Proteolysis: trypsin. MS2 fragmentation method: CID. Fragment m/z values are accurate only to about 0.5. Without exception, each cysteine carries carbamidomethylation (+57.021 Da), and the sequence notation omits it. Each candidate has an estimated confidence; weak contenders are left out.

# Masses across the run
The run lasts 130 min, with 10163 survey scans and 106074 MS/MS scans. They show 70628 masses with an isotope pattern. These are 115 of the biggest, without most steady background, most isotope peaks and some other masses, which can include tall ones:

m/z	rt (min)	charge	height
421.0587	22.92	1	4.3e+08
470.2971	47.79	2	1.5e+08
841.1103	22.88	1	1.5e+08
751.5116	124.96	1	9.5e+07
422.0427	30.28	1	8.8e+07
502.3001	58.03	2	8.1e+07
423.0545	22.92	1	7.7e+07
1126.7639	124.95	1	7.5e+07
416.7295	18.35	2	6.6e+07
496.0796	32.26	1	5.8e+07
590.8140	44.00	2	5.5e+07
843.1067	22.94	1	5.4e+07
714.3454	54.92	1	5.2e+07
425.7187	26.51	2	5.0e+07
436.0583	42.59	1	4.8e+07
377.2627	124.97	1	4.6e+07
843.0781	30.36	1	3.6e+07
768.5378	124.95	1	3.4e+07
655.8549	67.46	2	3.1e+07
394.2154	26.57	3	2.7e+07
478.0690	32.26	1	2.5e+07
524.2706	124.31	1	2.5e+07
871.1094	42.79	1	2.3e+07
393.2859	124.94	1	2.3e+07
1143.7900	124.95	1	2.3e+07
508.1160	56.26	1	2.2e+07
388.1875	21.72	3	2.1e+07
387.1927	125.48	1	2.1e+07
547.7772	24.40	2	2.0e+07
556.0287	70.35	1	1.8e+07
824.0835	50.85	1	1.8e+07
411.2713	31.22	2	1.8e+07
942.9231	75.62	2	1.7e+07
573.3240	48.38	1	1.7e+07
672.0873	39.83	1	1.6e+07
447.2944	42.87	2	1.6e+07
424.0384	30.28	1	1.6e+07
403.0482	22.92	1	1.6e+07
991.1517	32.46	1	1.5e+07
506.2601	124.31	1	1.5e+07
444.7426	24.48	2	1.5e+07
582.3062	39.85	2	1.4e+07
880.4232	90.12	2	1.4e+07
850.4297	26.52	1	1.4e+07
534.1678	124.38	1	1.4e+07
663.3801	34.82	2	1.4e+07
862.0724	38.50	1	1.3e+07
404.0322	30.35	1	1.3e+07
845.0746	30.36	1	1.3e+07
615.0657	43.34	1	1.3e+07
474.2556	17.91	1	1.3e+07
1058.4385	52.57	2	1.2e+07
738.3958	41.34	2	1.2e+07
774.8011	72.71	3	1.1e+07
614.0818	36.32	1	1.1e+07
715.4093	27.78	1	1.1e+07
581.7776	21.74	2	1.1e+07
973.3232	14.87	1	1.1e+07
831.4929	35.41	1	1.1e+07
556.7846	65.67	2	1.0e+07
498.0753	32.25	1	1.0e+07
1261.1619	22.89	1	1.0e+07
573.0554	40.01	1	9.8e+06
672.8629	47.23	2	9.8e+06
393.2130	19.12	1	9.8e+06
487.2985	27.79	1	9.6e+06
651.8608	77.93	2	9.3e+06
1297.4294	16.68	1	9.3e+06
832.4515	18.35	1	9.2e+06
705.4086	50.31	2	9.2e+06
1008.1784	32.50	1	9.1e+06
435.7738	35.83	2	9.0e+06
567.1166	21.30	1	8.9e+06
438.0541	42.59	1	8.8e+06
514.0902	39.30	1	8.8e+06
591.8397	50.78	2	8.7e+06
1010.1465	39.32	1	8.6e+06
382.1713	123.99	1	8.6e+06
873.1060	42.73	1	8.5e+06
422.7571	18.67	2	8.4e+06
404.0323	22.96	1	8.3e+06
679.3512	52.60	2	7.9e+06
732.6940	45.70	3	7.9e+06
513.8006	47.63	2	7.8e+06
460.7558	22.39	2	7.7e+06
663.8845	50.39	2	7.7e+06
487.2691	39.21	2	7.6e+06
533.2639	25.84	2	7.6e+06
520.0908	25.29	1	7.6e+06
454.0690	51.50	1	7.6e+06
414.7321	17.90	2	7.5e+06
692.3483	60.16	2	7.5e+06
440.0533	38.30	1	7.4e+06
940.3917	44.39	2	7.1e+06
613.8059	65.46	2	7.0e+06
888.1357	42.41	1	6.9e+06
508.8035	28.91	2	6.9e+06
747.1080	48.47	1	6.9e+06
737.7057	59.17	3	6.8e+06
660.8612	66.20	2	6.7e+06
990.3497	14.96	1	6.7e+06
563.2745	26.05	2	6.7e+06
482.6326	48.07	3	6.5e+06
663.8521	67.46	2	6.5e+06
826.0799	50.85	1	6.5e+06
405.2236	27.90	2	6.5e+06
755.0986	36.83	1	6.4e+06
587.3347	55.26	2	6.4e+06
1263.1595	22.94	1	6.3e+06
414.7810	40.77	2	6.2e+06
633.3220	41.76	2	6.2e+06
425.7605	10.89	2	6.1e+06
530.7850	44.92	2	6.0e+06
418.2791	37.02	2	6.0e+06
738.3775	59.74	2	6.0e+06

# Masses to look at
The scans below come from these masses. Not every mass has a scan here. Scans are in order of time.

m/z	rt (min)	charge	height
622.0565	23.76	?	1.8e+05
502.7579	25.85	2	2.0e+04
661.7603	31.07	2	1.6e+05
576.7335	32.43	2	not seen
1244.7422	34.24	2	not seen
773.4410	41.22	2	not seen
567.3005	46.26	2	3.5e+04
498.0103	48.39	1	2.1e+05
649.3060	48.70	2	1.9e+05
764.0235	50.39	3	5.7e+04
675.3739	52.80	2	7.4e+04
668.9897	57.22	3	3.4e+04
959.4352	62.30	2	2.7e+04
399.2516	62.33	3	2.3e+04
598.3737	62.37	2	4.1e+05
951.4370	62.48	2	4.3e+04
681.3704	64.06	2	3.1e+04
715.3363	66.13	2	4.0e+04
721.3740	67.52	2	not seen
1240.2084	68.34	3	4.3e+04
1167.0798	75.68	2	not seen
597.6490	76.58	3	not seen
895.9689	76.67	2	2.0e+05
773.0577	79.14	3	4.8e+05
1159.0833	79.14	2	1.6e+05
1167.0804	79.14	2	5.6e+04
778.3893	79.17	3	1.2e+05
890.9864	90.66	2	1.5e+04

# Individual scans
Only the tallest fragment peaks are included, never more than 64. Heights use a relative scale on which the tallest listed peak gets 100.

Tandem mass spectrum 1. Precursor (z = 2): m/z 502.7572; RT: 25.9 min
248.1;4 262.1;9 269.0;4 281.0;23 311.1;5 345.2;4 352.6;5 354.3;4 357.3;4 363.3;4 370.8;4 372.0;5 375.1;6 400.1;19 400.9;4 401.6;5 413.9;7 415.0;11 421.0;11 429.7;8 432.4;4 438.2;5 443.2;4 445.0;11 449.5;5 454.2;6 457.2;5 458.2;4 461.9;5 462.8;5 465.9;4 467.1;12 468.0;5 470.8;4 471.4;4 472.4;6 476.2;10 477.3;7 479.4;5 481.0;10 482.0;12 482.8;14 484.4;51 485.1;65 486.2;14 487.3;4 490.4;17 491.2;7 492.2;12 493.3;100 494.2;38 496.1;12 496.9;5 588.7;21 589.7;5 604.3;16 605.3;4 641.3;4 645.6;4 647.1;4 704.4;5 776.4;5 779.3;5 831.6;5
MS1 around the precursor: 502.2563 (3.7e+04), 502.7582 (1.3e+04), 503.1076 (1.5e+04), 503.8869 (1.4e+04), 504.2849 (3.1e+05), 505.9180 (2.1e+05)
Fragment annotation: {"y2 +TK": 248.1, "y3 +D": 363.3, "y4 +I": 476.2, "y5 +Q": 604.3, "b4": 400.1, "b6 +QI": 641.3, "b3-H2O": 269.0, "prec-H2O^2": 493.3, "b4 isotope": 400.9, "y5 isotope": 605.3}
Sequence: GDNIQIDTK as its M+1 isotope (60%) or something unlisted (40%)

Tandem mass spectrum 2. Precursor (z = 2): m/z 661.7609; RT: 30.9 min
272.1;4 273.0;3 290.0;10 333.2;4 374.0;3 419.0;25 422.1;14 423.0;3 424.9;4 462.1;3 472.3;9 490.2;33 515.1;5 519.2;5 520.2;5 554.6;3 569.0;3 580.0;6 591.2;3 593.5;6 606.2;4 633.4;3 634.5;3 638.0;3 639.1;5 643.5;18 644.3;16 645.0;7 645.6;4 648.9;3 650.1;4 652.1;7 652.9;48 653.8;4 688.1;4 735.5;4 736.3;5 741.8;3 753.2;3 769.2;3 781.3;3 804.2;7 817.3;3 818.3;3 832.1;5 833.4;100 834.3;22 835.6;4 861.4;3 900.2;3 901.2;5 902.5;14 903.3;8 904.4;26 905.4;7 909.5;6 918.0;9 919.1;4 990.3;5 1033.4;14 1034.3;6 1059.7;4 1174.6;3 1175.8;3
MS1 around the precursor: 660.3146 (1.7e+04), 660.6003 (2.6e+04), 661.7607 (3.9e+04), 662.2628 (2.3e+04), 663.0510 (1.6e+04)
Fragment annotation: {"y2 +WK": 333.2, "y4 +GE": 519.2, "y6 +GC": 736.3, "y7 +P": 833.4, "y8 +A": 904.4, "y9 +E": 1033.4, "b2 +CE": 290.0, "b3 +E": 419.0, "b4 +A": 490.2, "b7 +PGC": 804.2, "b8 +G": 861.4, "b9 +E": 990.3, "b2-H2O": 272.1, "b4-H2O": 472.3, "prec-H2O^2": 652.9, "y7 isotope": 834.3, "y8 isotope": 905.4, "y9 isotope": 1034.3}
Sequence: CEEAPGCGEWK (99%)

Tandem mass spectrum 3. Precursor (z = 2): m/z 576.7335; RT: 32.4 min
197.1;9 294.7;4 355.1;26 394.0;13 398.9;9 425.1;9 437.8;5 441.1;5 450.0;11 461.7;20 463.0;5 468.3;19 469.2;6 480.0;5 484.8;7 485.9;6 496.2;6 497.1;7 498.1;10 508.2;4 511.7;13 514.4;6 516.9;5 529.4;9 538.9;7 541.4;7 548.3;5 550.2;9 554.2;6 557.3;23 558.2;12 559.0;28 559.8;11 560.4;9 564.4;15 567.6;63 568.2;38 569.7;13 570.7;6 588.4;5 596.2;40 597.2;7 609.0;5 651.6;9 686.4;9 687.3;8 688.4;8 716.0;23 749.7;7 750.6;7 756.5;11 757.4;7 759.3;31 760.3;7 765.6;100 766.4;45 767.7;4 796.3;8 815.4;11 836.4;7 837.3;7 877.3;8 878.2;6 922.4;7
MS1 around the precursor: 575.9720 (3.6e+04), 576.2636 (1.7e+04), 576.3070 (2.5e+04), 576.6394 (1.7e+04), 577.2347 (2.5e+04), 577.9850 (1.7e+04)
Fragment annotation: {"y3 +SYR": 425.1, "y5 +GN": 596.2, "y6 +Y": 759.3, "y7 +Y": 922.4, "y7^2": 461.7, "b3 +DDY": 394.0, "b4 +Y": 557.3, "b7 +GNS": 815.4, "prec-H2O^2": 567.6, "y5 isotope": 597.2, "y6 isotope": 760.3}
Sequence: DDYYGNSYR (99%)

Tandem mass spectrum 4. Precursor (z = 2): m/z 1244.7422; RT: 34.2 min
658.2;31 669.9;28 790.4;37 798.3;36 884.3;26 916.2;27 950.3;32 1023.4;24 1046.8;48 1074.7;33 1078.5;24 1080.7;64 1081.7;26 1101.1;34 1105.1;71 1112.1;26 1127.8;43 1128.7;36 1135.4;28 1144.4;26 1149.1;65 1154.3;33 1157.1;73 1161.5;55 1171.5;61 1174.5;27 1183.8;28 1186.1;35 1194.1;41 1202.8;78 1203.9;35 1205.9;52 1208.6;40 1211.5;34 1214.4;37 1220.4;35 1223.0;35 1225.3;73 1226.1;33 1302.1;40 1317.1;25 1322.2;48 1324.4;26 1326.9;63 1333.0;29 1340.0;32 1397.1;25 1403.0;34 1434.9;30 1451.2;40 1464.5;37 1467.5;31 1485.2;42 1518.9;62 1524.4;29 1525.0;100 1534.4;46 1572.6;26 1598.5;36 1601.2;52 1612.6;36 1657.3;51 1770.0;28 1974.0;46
Fragment annotation: nothing assigned
Sequence: no peptide assigned

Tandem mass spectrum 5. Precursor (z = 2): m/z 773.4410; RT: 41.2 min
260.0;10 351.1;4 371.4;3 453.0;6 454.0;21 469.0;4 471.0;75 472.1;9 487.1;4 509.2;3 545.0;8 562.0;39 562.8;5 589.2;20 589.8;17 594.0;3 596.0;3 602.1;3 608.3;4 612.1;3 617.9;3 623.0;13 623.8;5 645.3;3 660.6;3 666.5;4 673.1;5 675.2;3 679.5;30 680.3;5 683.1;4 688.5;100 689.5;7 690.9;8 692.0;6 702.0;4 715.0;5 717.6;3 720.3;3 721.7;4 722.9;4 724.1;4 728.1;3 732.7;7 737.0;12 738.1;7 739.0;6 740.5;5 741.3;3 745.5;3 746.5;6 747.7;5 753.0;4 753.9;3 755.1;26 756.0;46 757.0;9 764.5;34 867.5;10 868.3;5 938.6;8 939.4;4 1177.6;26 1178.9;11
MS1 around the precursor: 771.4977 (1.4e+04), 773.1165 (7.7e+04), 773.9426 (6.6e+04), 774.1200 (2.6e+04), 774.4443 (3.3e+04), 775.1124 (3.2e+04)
Fragment annotation: {"y3 +PVR": 371.4, "y9": 867.5, "y10 +A": 938.6, "y13 +PAA": 1177.6, "y13^2": 589.2, "y15^2 +PT": 688.5, "y16^2 +A": 724.1, "b7": 608.3, "b8 +A": 679.5, "b4-H2O": 351.1, "prec-H2O^2": 764.5, "y9 isotope": 868.3, "y10 isotope": 939.4}
Sequence: VAPTPAAAPVAAASPVR (90%)

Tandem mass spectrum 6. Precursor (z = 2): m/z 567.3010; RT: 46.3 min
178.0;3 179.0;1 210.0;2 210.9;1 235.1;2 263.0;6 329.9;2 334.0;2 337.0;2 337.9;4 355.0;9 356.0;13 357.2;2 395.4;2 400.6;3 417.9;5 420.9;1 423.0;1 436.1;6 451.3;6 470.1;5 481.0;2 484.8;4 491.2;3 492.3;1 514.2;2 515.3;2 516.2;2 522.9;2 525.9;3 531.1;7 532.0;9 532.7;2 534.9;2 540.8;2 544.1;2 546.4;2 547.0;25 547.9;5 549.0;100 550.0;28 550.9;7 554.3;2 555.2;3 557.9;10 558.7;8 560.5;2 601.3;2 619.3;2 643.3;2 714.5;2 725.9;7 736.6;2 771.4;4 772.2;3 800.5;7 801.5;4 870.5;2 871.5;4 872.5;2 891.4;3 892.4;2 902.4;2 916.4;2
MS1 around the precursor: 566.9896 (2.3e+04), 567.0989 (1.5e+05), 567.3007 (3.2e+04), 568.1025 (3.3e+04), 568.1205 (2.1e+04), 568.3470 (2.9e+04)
Fragment annotation: {"y5": 491.2, "y8 +PLV": 800.5, "y9 +A": 871.5, "b2 +FD": 263.0, "b6": 643.3, "prec-H2O^2": 557.9}
Sequence: FDAPLVSAASR (90%)

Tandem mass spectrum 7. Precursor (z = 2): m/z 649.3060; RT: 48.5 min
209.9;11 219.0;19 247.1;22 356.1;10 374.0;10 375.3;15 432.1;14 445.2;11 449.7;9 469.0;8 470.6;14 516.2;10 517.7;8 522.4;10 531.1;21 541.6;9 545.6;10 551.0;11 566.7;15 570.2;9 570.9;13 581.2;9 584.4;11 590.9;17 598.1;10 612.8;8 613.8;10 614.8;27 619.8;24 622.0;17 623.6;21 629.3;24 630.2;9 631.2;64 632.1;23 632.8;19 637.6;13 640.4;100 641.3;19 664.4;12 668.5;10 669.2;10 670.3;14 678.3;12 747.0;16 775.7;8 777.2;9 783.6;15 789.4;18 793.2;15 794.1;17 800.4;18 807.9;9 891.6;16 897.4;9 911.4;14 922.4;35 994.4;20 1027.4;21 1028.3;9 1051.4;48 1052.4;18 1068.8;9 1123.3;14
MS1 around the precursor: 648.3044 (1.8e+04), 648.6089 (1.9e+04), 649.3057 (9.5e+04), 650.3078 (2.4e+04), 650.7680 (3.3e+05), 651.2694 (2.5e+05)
Fragment annotation: {"y3 +QER": 432.1, "y4 +V": 531.1, "y5 +F": 678.3, "y6 +D": 793.2, "y7 +E": 922.4, "y8 +E": 1051.4, "b2 +VF": 247.1, "b8": 994.4, "b9 +E": 1123.3, "a2": 219.0, "prec-H2O^2": 640.4, "y8 isotope": 1052.4}
Sequence: VFEEDFVQER (99%)

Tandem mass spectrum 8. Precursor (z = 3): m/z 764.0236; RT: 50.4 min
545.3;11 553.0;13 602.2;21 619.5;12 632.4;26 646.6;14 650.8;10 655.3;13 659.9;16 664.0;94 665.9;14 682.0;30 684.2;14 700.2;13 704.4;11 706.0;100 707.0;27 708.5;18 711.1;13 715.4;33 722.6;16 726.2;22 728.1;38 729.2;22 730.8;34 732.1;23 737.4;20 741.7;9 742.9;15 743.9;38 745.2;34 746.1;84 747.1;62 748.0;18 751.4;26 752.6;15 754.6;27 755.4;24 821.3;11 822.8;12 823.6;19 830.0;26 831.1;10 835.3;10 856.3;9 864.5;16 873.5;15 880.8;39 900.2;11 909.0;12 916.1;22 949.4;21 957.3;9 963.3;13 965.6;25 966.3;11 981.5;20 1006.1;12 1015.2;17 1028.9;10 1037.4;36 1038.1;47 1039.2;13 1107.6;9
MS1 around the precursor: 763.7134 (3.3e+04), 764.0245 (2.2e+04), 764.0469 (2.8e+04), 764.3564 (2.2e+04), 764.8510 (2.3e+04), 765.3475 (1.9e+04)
Fragment annotation: {"y5": 545.3, "y6 +S": 632.4, "y9 +GYE": 981.5, "y12^2 +HEA": 659.9, "y14^2 +AA": 730.8, "y17^2 +DLA": 880.8, "y18^2 +A": 916.1, "y20^2 +NE": 1037.4, "b13^2": 655.3, "b16^2 +GYE": 830.0, "b17^2 +S": 873.5, "b18^2 +A": 909.0, "b19^2 +L": 965.6, "b20^2 +V": 1015.2}
Sequence: SENEADLAAAHEAGYESALVSR (99%)

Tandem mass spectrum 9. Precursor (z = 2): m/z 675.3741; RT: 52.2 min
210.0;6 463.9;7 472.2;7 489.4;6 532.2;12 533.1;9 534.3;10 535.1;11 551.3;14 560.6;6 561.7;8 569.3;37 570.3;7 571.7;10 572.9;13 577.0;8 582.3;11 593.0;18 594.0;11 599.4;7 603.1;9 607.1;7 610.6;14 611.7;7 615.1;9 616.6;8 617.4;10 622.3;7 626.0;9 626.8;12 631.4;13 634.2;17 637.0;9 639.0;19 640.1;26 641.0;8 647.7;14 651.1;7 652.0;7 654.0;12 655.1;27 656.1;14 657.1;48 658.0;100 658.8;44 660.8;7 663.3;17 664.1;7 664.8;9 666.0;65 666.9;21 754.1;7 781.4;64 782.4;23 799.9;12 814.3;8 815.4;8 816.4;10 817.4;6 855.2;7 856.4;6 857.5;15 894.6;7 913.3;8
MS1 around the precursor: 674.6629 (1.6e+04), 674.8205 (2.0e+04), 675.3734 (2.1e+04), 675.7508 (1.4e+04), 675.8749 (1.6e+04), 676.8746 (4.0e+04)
Fragment annotation: {"y4": 472.2, "y7 +PPD": 781.4, "y8 +L": 894.6, "y12^2": 626.8, "b6": 569.3, "b6-H2O": 551.3, "prec-H2O^2": 666.0, "y7 isotope": 782.4}
Sequence: PSSLALPPDSPLR (60%) or something unlisted (40%)

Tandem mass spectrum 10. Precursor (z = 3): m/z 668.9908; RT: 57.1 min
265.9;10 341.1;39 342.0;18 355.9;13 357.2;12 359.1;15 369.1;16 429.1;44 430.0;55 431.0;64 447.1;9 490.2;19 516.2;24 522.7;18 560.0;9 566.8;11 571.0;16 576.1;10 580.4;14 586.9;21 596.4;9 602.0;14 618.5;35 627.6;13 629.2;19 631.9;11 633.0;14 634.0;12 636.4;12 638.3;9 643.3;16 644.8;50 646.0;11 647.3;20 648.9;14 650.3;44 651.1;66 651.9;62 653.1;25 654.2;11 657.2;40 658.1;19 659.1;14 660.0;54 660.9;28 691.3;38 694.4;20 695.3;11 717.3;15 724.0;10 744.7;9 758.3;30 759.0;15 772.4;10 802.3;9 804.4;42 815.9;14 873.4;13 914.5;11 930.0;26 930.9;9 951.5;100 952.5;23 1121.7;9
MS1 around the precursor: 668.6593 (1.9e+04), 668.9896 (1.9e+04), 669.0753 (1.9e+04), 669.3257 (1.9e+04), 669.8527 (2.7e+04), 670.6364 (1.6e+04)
Fragment annotation: {"y4": 490.2, "y5 +Q": 618.5, "y6 +V": 717.3, "b7": 802.3, "b9^2 +LE": 522.7, "b10^2 +D": 580.4, "b11^2 +E": 644.8, "b12^2 +V": 694.4, "b13^2 +Q": 758.3, "b14^2 +D": 815.9, "b15^2 +D": 873.4, "b16^2 +L": 930.0}
Sequence: RGMSQLELEDEVQDDLK (99%)

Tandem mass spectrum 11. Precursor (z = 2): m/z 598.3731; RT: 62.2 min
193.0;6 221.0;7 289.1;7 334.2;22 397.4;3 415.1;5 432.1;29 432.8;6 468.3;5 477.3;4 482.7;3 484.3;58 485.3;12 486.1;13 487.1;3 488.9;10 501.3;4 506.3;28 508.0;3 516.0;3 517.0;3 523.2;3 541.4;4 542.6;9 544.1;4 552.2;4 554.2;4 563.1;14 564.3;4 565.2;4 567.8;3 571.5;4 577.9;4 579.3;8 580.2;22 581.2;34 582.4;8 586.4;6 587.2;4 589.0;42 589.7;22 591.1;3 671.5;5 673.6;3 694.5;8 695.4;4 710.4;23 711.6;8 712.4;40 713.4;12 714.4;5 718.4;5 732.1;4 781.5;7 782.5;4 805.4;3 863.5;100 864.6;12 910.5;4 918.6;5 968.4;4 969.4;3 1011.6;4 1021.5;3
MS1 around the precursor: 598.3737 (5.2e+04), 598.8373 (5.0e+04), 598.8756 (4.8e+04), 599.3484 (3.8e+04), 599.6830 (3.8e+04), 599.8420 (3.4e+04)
Fragment annotation: {"y4": 484.3, "y6 +IL": 710.4, "y7 +A": 781.5, "y8 +E": 910.5, "y9 +T": 1011.6, "y9^2": 506.3, "y10^2 +I": 563.1, "b4": 415.1, "b5 +A": 486.1, "b7 +IL": 712.4, "b10 +PVI": 1021.5, "y5-H2O": 579.3, "b5-H2O": 468.3, "prec-H2O^2": 589.0, "y4 isotope": 485.3, "b5 isotope": 487.1, "b7 isotope": 713.4, "y7 isotope": 782.5}
Sequence: AITEAILPVIR (99%)

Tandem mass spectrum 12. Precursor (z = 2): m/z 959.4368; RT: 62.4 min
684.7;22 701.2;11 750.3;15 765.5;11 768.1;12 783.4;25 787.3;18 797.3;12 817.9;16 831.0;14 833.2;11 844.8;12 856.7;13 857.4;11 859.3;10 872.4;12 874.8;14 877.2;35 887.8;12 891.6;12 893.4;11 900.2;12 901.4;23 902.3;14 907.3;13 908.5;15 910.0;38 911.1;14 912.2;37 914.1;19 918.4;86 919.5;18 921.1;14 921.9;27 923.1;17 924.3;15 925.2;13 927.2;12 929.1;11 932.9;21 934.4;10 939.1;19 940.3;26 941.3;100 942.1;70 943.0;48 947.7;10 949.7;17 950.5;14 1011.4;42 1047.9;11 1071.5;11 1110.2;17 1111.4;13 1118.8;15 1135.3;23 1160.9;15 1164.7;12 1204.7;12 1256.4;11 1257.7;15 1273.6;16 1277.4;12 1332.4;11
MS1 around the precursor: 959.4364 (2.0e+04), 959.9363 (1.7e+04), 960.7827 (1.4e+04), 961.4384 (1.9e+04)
Fragment annotation: {"y6": 783.4, "y7 +E": 912.2, "y8 +V": 1011.4, "y9 +V": 1110.2, "y10 +Y": 1273.6, "b8": 907.3, "y9 isotope": 1111.4}
Sequence: SSENNLYVVEGM[Oxidation]QFER (90%)

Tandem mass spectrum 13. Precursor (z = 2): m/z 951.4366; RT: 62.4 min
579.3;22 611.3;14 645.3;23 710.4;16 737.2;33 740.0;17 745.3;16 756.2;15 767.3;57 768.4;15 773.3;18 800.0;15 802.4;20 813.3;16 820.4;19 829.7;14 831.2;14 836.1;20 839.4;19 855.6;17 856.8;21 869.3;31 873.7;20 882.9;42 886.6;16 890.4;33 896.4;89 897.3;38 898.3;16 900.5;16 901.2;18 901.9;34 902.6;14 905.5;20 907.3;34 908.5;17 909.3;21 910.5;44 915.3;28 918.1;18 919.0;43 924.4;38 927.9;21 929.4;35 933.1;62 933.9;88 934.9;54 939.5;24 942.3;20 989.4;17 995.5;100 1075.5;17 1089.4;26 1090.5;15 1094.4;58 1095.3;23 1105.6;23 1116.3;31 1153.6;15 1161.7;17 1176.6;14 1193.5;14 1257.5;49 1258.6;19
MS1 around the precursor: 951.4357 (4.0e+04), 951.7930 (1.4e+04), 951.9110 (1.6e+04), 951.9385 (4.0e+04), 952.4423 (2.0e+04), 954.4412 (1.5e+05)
Relative to scan 12, this peptide measures about 16.00 Da lighter. Recurring here: that scan's b8. Shifted by that mass: that scan's y6 to 767.3, y7 to 896.4, y8 to 995.5, y9 to 1094.4, y10 to 1257.5.
Fragment annotation: {"y4": 579.3, "y5 +M": 710.4, "y6 +G": 767.3, "y7 +E": 896.4, "y8 +V": 995.5, "y9 +V": 1094.4, "y10 +Y": 1257.5, "y13^2 +NNL": 800.0, "b6": 645.3, "b8 +YV": 907.3, "b9-NH3": 989.4, "prec-H2O^2": 942.3, "y6 isotope": 768.4, "y7 isotope": 897.3, "b8 isotope": 908.5, "y9 isotope": 1095.3, "y10 isotope": 1258.6}
Sequence: SSENNLYVVEGMQFER (99%)

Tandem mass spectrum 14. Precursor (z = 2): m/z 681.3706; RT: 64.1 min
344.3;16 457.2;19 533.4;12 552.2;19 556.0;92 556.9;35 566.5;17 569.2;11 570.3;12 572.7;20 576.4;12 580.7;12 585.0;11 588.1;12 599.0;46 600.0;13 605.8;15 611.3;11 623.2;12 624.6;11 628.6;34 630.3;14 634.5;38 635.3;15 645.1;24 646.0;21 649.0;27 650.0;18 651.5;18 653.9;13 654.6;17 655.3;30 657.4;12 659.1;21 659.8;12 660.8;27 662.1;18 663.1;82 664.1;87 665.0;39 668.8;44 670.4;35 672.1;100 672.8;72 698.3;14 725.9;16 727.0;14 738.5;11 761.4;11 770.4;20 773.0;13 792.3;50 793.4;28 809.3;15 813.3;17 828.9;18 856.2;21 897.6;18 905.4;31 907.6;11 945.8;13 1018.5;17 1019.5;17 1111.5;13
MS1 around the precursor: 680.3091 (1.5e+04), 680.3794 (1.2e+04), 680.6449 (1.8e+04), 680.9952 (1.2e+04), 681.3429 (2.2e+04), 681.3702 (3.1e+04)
Fragment annotation: {"y5": 533.4, "y6 +M": 664.1, "y7 +Q": 792.3, "y8 +I": 905.4, "y9 +L": 1018.5, "y10^2 +L": 566.5, "b4": 457.2, "b5 +I": 570.3, "b6 +Q": 698.3, "b5-H2O": 552.2, "prec-H2O^2": 672.1, "y6 isotope": 665.0, "y7 isotope": 793.4}
Sequence: TELLIQMDGLTK (99%)

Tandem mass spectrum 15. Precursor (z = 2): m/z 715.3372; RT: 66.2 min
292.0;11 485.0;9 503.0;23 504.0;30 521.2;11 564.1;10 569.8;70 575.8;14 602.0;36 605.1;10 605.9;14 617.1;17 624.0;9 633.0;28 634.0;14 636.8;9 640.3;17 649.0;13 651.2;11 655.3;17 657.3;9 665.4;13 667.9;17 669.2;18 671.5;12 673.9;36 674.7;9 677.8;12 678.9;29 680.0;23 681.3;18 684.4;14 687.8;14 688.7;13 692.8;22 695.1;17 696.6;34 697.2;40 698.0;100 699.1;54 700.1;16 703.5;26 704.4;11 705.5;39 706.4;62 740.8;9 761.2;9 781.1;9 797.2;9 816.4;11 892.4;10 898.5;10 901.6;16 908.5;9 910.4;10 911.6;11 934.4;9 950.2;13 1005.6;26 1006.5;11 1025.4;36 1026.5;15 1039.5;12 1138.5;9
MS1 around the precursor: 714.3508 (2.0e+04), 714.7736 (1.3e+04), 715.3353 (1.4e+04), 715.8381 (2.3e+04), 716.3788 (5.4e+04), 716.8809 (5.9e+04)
Fragment annotation: {"y5": 669.2, "y6 +Q": 797.2, "y7 +L": 910.4, "y8 +D": 1025.4, "y9 +I": 1138.5, "y9^2": 569.8, "b3 +AGY": 292.0, "b7": 761.2, "b8 +F": 908.5, "b9 +M": 1039.5, "y5-H2O or y10^2": 651.2, "prec-H2O^2": 706.4, "y8 isotope": 1026.5}
Sequence: AGYIDLQFMDEK (99%)

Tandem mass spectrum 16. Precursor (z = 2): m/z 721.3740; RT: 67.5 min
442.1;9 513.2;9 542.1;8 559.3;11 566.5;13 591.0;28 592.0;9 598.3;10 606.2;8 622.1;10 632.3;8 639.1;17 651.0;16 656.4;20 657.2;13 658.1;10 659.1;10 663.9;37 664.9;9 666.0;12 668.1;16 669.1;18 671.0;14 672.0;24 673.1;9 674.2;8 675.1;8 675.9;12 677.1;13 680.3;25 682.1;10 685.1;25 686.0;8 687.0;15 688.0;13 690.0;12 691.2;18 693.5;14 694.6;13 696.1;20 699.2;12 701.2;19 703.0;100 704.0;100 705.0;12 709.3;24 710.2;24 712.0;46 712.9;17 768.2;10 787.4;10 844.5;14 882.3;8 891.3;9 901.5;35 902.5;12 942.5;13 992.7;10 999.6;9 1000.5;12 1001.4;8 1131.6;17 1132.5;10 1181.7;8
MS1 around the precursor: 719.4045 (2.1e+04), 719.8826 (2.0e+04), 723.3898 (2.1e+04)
Fragment annotation: {"y5": 559.3, "y7 +ID": 787.4, "y8 +G": 844.5, "y9 +G": 901.5, "y10 +V": 1000.5, "y11 +M": 1131.6, "y11^2": 566.5, "b3 +FYM": 442.1, "b5 +VG": 598.3, "y5-NH3": 542.1, "a4": 513.2, "prec-H2O^2": 712.0, "y9 isotope": 902.5, "y10 isotope": 1001.4, "y11 isotope": 1132.5}
Sequence: FYMVGGIDEVIAK (99%)

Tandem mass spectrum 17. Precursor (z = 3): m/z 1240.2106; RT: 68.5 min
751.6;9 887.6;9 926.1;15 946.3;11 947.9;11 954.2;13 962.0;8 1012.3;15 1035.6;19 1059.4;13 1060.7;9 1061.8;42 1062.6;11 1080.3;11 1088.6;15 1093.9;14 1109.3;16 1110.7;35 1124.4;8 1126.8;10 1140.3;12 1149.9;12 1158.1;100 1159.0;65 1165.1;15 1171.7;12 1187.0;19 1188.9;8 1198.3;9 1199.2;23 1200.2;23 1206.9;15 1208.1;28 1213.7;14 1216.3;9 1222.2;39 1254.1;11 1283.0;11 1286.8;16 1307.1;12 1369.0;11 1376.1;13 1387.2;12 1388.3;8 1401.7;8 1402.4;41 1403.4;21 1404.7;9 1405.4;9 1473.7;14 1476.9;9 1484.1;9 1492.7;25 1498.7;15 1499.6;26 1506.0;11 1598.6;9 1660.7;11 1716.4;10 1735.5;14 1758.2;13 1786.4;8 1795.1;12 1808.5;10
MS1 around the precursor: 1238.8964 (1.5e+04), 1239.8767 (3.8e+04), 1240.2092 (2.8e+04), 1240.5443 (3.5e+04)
Fragment annotation: {"y20^2": 1012.3, "y23^2 +PPP": 1158.1, "y26^2 +EPA": 1307.1, "y34^3": 1187.0, "b13": 1402.4, "b14 +P": 1499.6, "b27^2": 1387.2, "b31^2": 1598.6, "y12-H2O": 1213.7, "b11-H2O": 1216.3, "b13 isotope": 1403.4}
Sequence: SAAHDDDDDYEPAPPPPPPAGDEEGDDPINVVFAGK as its M+2 isotope (90%)

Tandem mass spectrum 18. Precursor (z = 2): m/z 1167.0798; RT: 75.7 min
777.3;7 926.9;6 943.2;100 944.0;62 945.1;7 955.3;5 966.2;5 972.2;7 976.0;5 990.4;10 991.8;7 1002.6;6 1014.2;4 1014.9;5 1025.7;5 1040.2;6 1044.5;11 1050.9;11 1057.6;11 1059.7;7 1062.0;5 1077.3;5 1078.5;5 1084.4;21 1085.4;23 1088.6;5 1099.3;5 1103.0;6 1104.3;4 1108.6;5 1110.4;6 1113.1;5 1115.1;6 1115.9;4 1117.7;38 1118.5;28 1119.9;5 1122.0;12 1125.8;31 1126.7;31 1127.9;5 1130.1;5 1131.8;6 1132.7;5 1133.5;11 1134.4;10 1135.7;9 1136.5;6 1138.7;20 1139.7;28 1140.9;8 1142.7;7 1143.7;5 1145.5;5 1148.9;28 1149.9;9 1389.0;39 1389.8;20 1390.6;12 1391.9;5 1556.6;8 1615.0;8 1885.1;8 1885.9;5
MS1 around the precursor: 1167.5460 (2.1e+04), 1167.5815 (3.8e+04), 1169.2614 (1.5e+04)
Fragment annotation: {"y6": 777.3, "y8 +NV": 990.4, "y14": 1615.0, "y20^2": 1131.8, "b10": 1002.6, "b11 +D": 1117.7}
Sequence: ASM[Oxidation]GQDLSPVDLINVQQFAQR (90%)

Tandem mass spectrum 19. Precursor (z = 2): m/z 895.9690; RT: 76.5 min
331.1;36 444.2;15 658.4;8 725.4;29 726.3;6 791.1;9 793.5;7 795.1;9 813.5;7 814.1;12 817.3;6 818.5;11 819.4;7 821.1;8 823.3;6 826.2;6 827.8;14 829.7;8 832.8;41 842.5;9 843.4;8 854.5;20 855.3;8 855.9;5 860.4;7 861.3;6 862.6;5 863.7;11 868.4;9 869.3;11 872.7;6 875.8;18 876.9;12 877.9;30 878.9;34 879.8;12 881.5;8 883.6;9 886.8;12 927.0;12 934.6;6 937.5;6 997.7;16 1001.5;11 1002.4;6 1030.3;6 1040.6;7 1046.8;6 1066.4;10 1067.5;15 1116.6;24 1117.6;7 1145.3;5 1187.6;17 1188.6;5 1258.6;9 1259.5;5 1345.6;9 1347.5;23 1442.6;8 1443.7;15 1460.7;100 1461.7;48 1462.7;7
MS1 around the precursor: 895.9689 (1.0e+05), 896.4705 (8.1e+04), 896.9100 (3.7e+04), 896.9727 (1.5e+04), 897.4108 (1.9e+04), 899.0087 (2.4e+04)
Fragment annotation: {"y3 +PSK": 331.1, "y4 +I": 444.2, "y7 +PAL": 725.4, "y8 +E": 854.5, "y9 +F": 1001.5, "y10 +D": 1116.6, "y11 +A": 1187.6, "y12 +A": 1258.6, "y13 +S": 1345.6, "y16^2 +NFL": 860.4, "b9": 937.5, "b10 +E": 1066.4, "b13 +PAL": 1347.5, "b14 +I": 1460.7, "b11-H2O": 1145.3, "b14-H2O": 1442.6, "b14-NH3": 1443.7, "prec-H2O^2": 886.8, "y7 isotope": 726.3, "y9 isotope": 1002.4, "y10 isotope": 1117.6, "y11 isotope": 1188.6, "y12 isotope": 1259.5, "b14 isotope": 1461.7}
Sequence: ANFLSAADFEPALIPSK (99%)

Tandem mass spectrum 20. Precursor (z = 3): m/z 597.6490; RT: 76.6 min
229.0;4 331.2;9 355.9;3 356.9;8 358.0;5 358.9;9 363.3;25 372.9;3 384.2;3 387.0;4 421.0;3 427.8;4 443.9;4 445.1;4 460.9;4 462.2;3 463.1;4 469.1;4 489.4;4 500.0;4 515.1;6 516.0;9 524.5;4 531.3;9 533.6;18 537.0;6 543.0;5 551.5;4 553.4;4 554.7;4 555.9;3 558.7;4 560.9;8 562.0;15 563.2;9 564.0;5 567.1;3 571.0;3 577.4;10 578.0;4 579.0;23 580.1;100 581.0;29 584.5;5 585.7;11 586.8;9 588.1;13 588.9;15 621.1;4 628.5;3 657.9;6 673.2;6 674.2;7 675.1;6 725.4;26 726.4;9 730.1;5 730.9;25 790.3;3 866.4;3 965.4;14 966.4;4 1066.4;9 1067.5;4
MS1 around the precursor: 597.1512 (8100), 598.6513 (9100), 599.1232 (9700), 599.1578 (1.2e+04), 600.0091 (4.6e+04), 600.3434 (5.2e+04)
Same neutral mass as scan 19, at another charge and at about the same time. Shared peaks include scan 19's b10, y3 and y7.
Fragment annotation: {"y3 +PSK": 331.2, "y6 +ALI": 628.5, "y7 +P": 725.4, "y7^2": 363.3, "y8^2 +E": 427.8, "y10^2 +DF": 558.7, "y14^2": 730.1, "b8": 790.3, "b10 +FE": 1066.4, "b10^2": 533.6, "b14^2": 730.9, "y7 isotope": 726.4, "b10 isotope": 1067.5}
Sequence: ANFLSAADFEPALIPSK (99%)

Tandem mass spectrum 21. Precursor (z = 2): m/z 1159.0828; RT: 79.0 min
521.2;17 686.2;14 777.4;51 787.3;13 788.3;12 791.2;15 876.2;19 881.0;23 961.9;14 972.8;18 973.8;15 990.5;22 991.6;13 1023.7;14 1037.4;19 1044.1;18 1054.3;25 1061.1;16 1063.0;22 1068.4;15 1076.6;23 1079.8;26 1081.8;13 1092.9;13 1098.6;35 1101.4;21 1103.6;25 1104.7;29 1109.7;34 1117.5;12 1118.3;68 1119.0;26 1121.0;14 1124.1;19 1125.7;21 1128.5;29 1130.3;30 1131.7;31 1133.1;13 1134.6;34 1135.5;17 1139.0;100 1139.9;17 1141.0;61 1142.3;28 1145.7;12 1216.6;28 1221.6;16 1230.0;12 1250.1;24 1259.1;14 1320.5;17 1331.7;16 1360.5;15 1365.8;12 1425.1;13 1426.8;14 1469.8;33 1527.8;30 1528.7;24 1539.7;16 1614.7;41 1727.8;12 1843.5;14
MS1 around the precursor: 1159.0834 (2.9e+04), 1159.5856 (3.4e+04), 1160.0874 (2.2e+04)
Compared with scan 18, this peptide measures about 15.99 Da lighter. The peaks in common include scan 18's y6, y8 and y14. Shifted by that mass: that scan's b11 to 1101.4.
Fragment annotation: {"y4": 521.2, "y6 +QQ": 777.4, "y8 +NV": 990.5, "y9 +I": 1103.6, "y10 +L": 1216.6, "y11 +D": 1331.7, "y13 +PV": 1527.8, "y14 +S": 1614.7, "y15 +L": 1727.8, "b11": 1101.4, "b7-NH3": 686.2, "y8 isotope": 991.6, "y13 isotope": 1528.7}
Sequence: ASMGQDLSPVDLINVQQFAQR (99%)

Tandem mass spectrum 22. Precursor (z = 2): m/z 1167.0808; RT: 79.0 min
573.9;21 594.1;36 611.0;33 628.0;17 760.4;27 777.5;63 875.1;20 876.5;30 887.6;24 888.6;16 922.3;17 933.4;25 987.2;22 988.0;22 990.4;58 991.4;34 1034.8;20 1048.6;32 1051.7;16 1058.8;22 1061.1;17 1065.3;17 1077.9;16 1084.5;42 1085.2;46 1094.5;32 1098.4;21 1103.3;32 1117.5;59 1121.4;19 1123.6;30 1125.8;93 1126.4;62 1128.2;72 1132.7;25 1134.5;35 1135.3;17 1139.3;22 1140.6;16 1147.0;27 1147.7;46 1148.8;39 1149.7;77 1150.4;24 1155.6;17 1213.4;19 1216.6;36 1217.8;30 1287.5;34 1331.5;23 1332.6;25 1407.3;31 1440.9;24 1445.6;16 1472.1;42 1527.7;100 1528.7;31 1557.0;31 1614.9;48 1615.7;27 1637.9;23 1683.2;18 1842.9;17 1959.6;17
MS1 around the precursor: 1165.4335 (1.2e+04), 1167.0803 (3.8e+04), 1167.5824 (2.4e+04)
The same precursor as scan 18, but 3 min later. Shared peaks include that scan's b11, y6, y8 and y14.
Fragment annotation: {"y6": 777.5, "y7 +V": 876.5, "y8 +N": 990.4, "y9 +I": 1103.3, "y10 +L": 1216.6, "y11 +D": 1331.5, "y13 +PV": 1527.7, "y14 +S": 1614.9, "y16 +DL": 1842.9, "y16^2": 922.3, "b11": 1117.5, "y6-NH3": 760.4, "b12-NH3": 1213.4, "y8 isotope": 991.4, "y13 isotope": 1528.7, "y14 isotope": 1615.7}
Sequence: ASM[Oxidation]GQDLSPVDLINVQQFAQR (99%)

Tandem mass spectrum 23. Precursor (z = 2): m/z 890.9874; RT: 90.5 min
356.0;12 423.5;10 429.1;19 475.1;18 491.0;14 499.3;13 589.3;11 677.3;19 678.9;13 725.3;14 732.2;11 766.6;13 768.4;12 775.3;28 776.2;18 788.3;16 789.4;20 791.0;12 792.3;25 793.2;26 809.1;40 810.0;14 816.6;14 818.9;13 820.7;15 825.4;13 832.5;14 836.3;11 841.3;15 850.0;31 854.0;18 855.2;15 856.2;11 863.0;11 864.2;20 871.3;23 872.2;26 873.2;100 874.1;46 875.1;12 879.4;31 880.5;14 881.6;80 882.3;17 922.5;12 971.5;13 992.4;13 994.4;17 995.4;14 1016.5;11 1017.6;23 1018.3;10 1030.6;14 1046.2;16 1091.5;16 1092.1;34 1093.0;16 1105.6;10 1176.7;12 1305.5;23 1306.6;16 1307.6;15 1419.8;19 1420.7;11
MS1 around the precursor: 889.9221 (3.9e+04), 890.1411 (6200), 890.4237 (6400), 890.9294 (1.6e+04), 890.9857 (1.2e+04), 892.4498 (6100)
Fragment annotation: {"y5": 677.3, "y6 +D": 792.3, "y8 +TV": 992.4, "y9 +L": 1105.6, "y10 +A": 1176.7, "b4": 491.0, "b7 +LAL": 788.3, "y6-NH3": 775.3, "b8-H2O": 871.3, "prec-H2O^2": 881.6, "y6-NH3 isotope": 776.2}
Sequence: LDYVLALTVDNFLQR as its M+1 isotope (99%)

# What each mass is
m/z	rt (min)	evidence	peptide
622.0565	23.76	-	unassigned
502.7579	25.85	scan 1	GDNIQIDTK as its M+1 isotope (uncertain)
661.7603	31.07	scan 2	CEEAPGCGEWK
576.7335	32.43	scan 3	DDYYGNSYR
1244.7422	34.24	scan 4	unassigned
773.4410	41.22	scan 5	VAPTPAAAPVAAASPVR
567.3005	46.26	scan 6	FDAPLVSAASR
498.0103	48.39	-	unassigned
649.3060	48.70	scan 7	VFEEDFVQER
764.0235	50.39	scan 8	SENEADLAAAHEAGYESALVSR
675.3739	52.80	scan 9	PSSLALPPDSPLR (uncertain)
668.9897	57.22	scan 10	RGMSQLELEDEVQDDLK
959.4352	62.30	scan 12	SSENNLYVVEGM[Oxidation]QFER
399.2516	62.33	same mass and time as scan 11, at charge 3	AITEAILPVIR
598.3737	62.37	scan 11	AITEAILPVIR
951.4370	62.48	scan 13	SSENNLYVVEGMQFER
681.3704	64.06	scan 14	TELLIQMDGLTK
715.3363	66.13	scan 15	AGYIDLQFMDEK
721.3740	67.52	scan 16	FYMVGGIDEVIAK
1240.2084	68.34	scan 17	SAAHDDDDDYEPAPPPPPPAGDEEGDDPINVVFAGK as its M+2 isotope
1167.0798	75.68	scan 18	ASM[Oxidation]GQDLSPVDLINVQQFAQR
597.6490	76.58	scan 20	ANFLSAADFEPALIPSK
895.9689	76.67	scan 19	ANFLSAADFEPALIPSK
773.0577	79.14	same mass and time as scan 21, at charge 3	ASMGQDLSPVDLINVQQFAQR
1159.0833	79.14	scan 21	ASMGQDLSPVDLINVQQFAQR
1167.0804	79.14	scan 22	ASM[Oxidation]GQDLSPVDLINVQQFAQR
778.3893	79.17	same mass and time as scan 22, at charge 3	ASM[Oxidation]GQDLSPVDLINVQQFAQR
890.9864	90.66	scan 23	LDYVLALTVDNFLQR as its M+1 isotope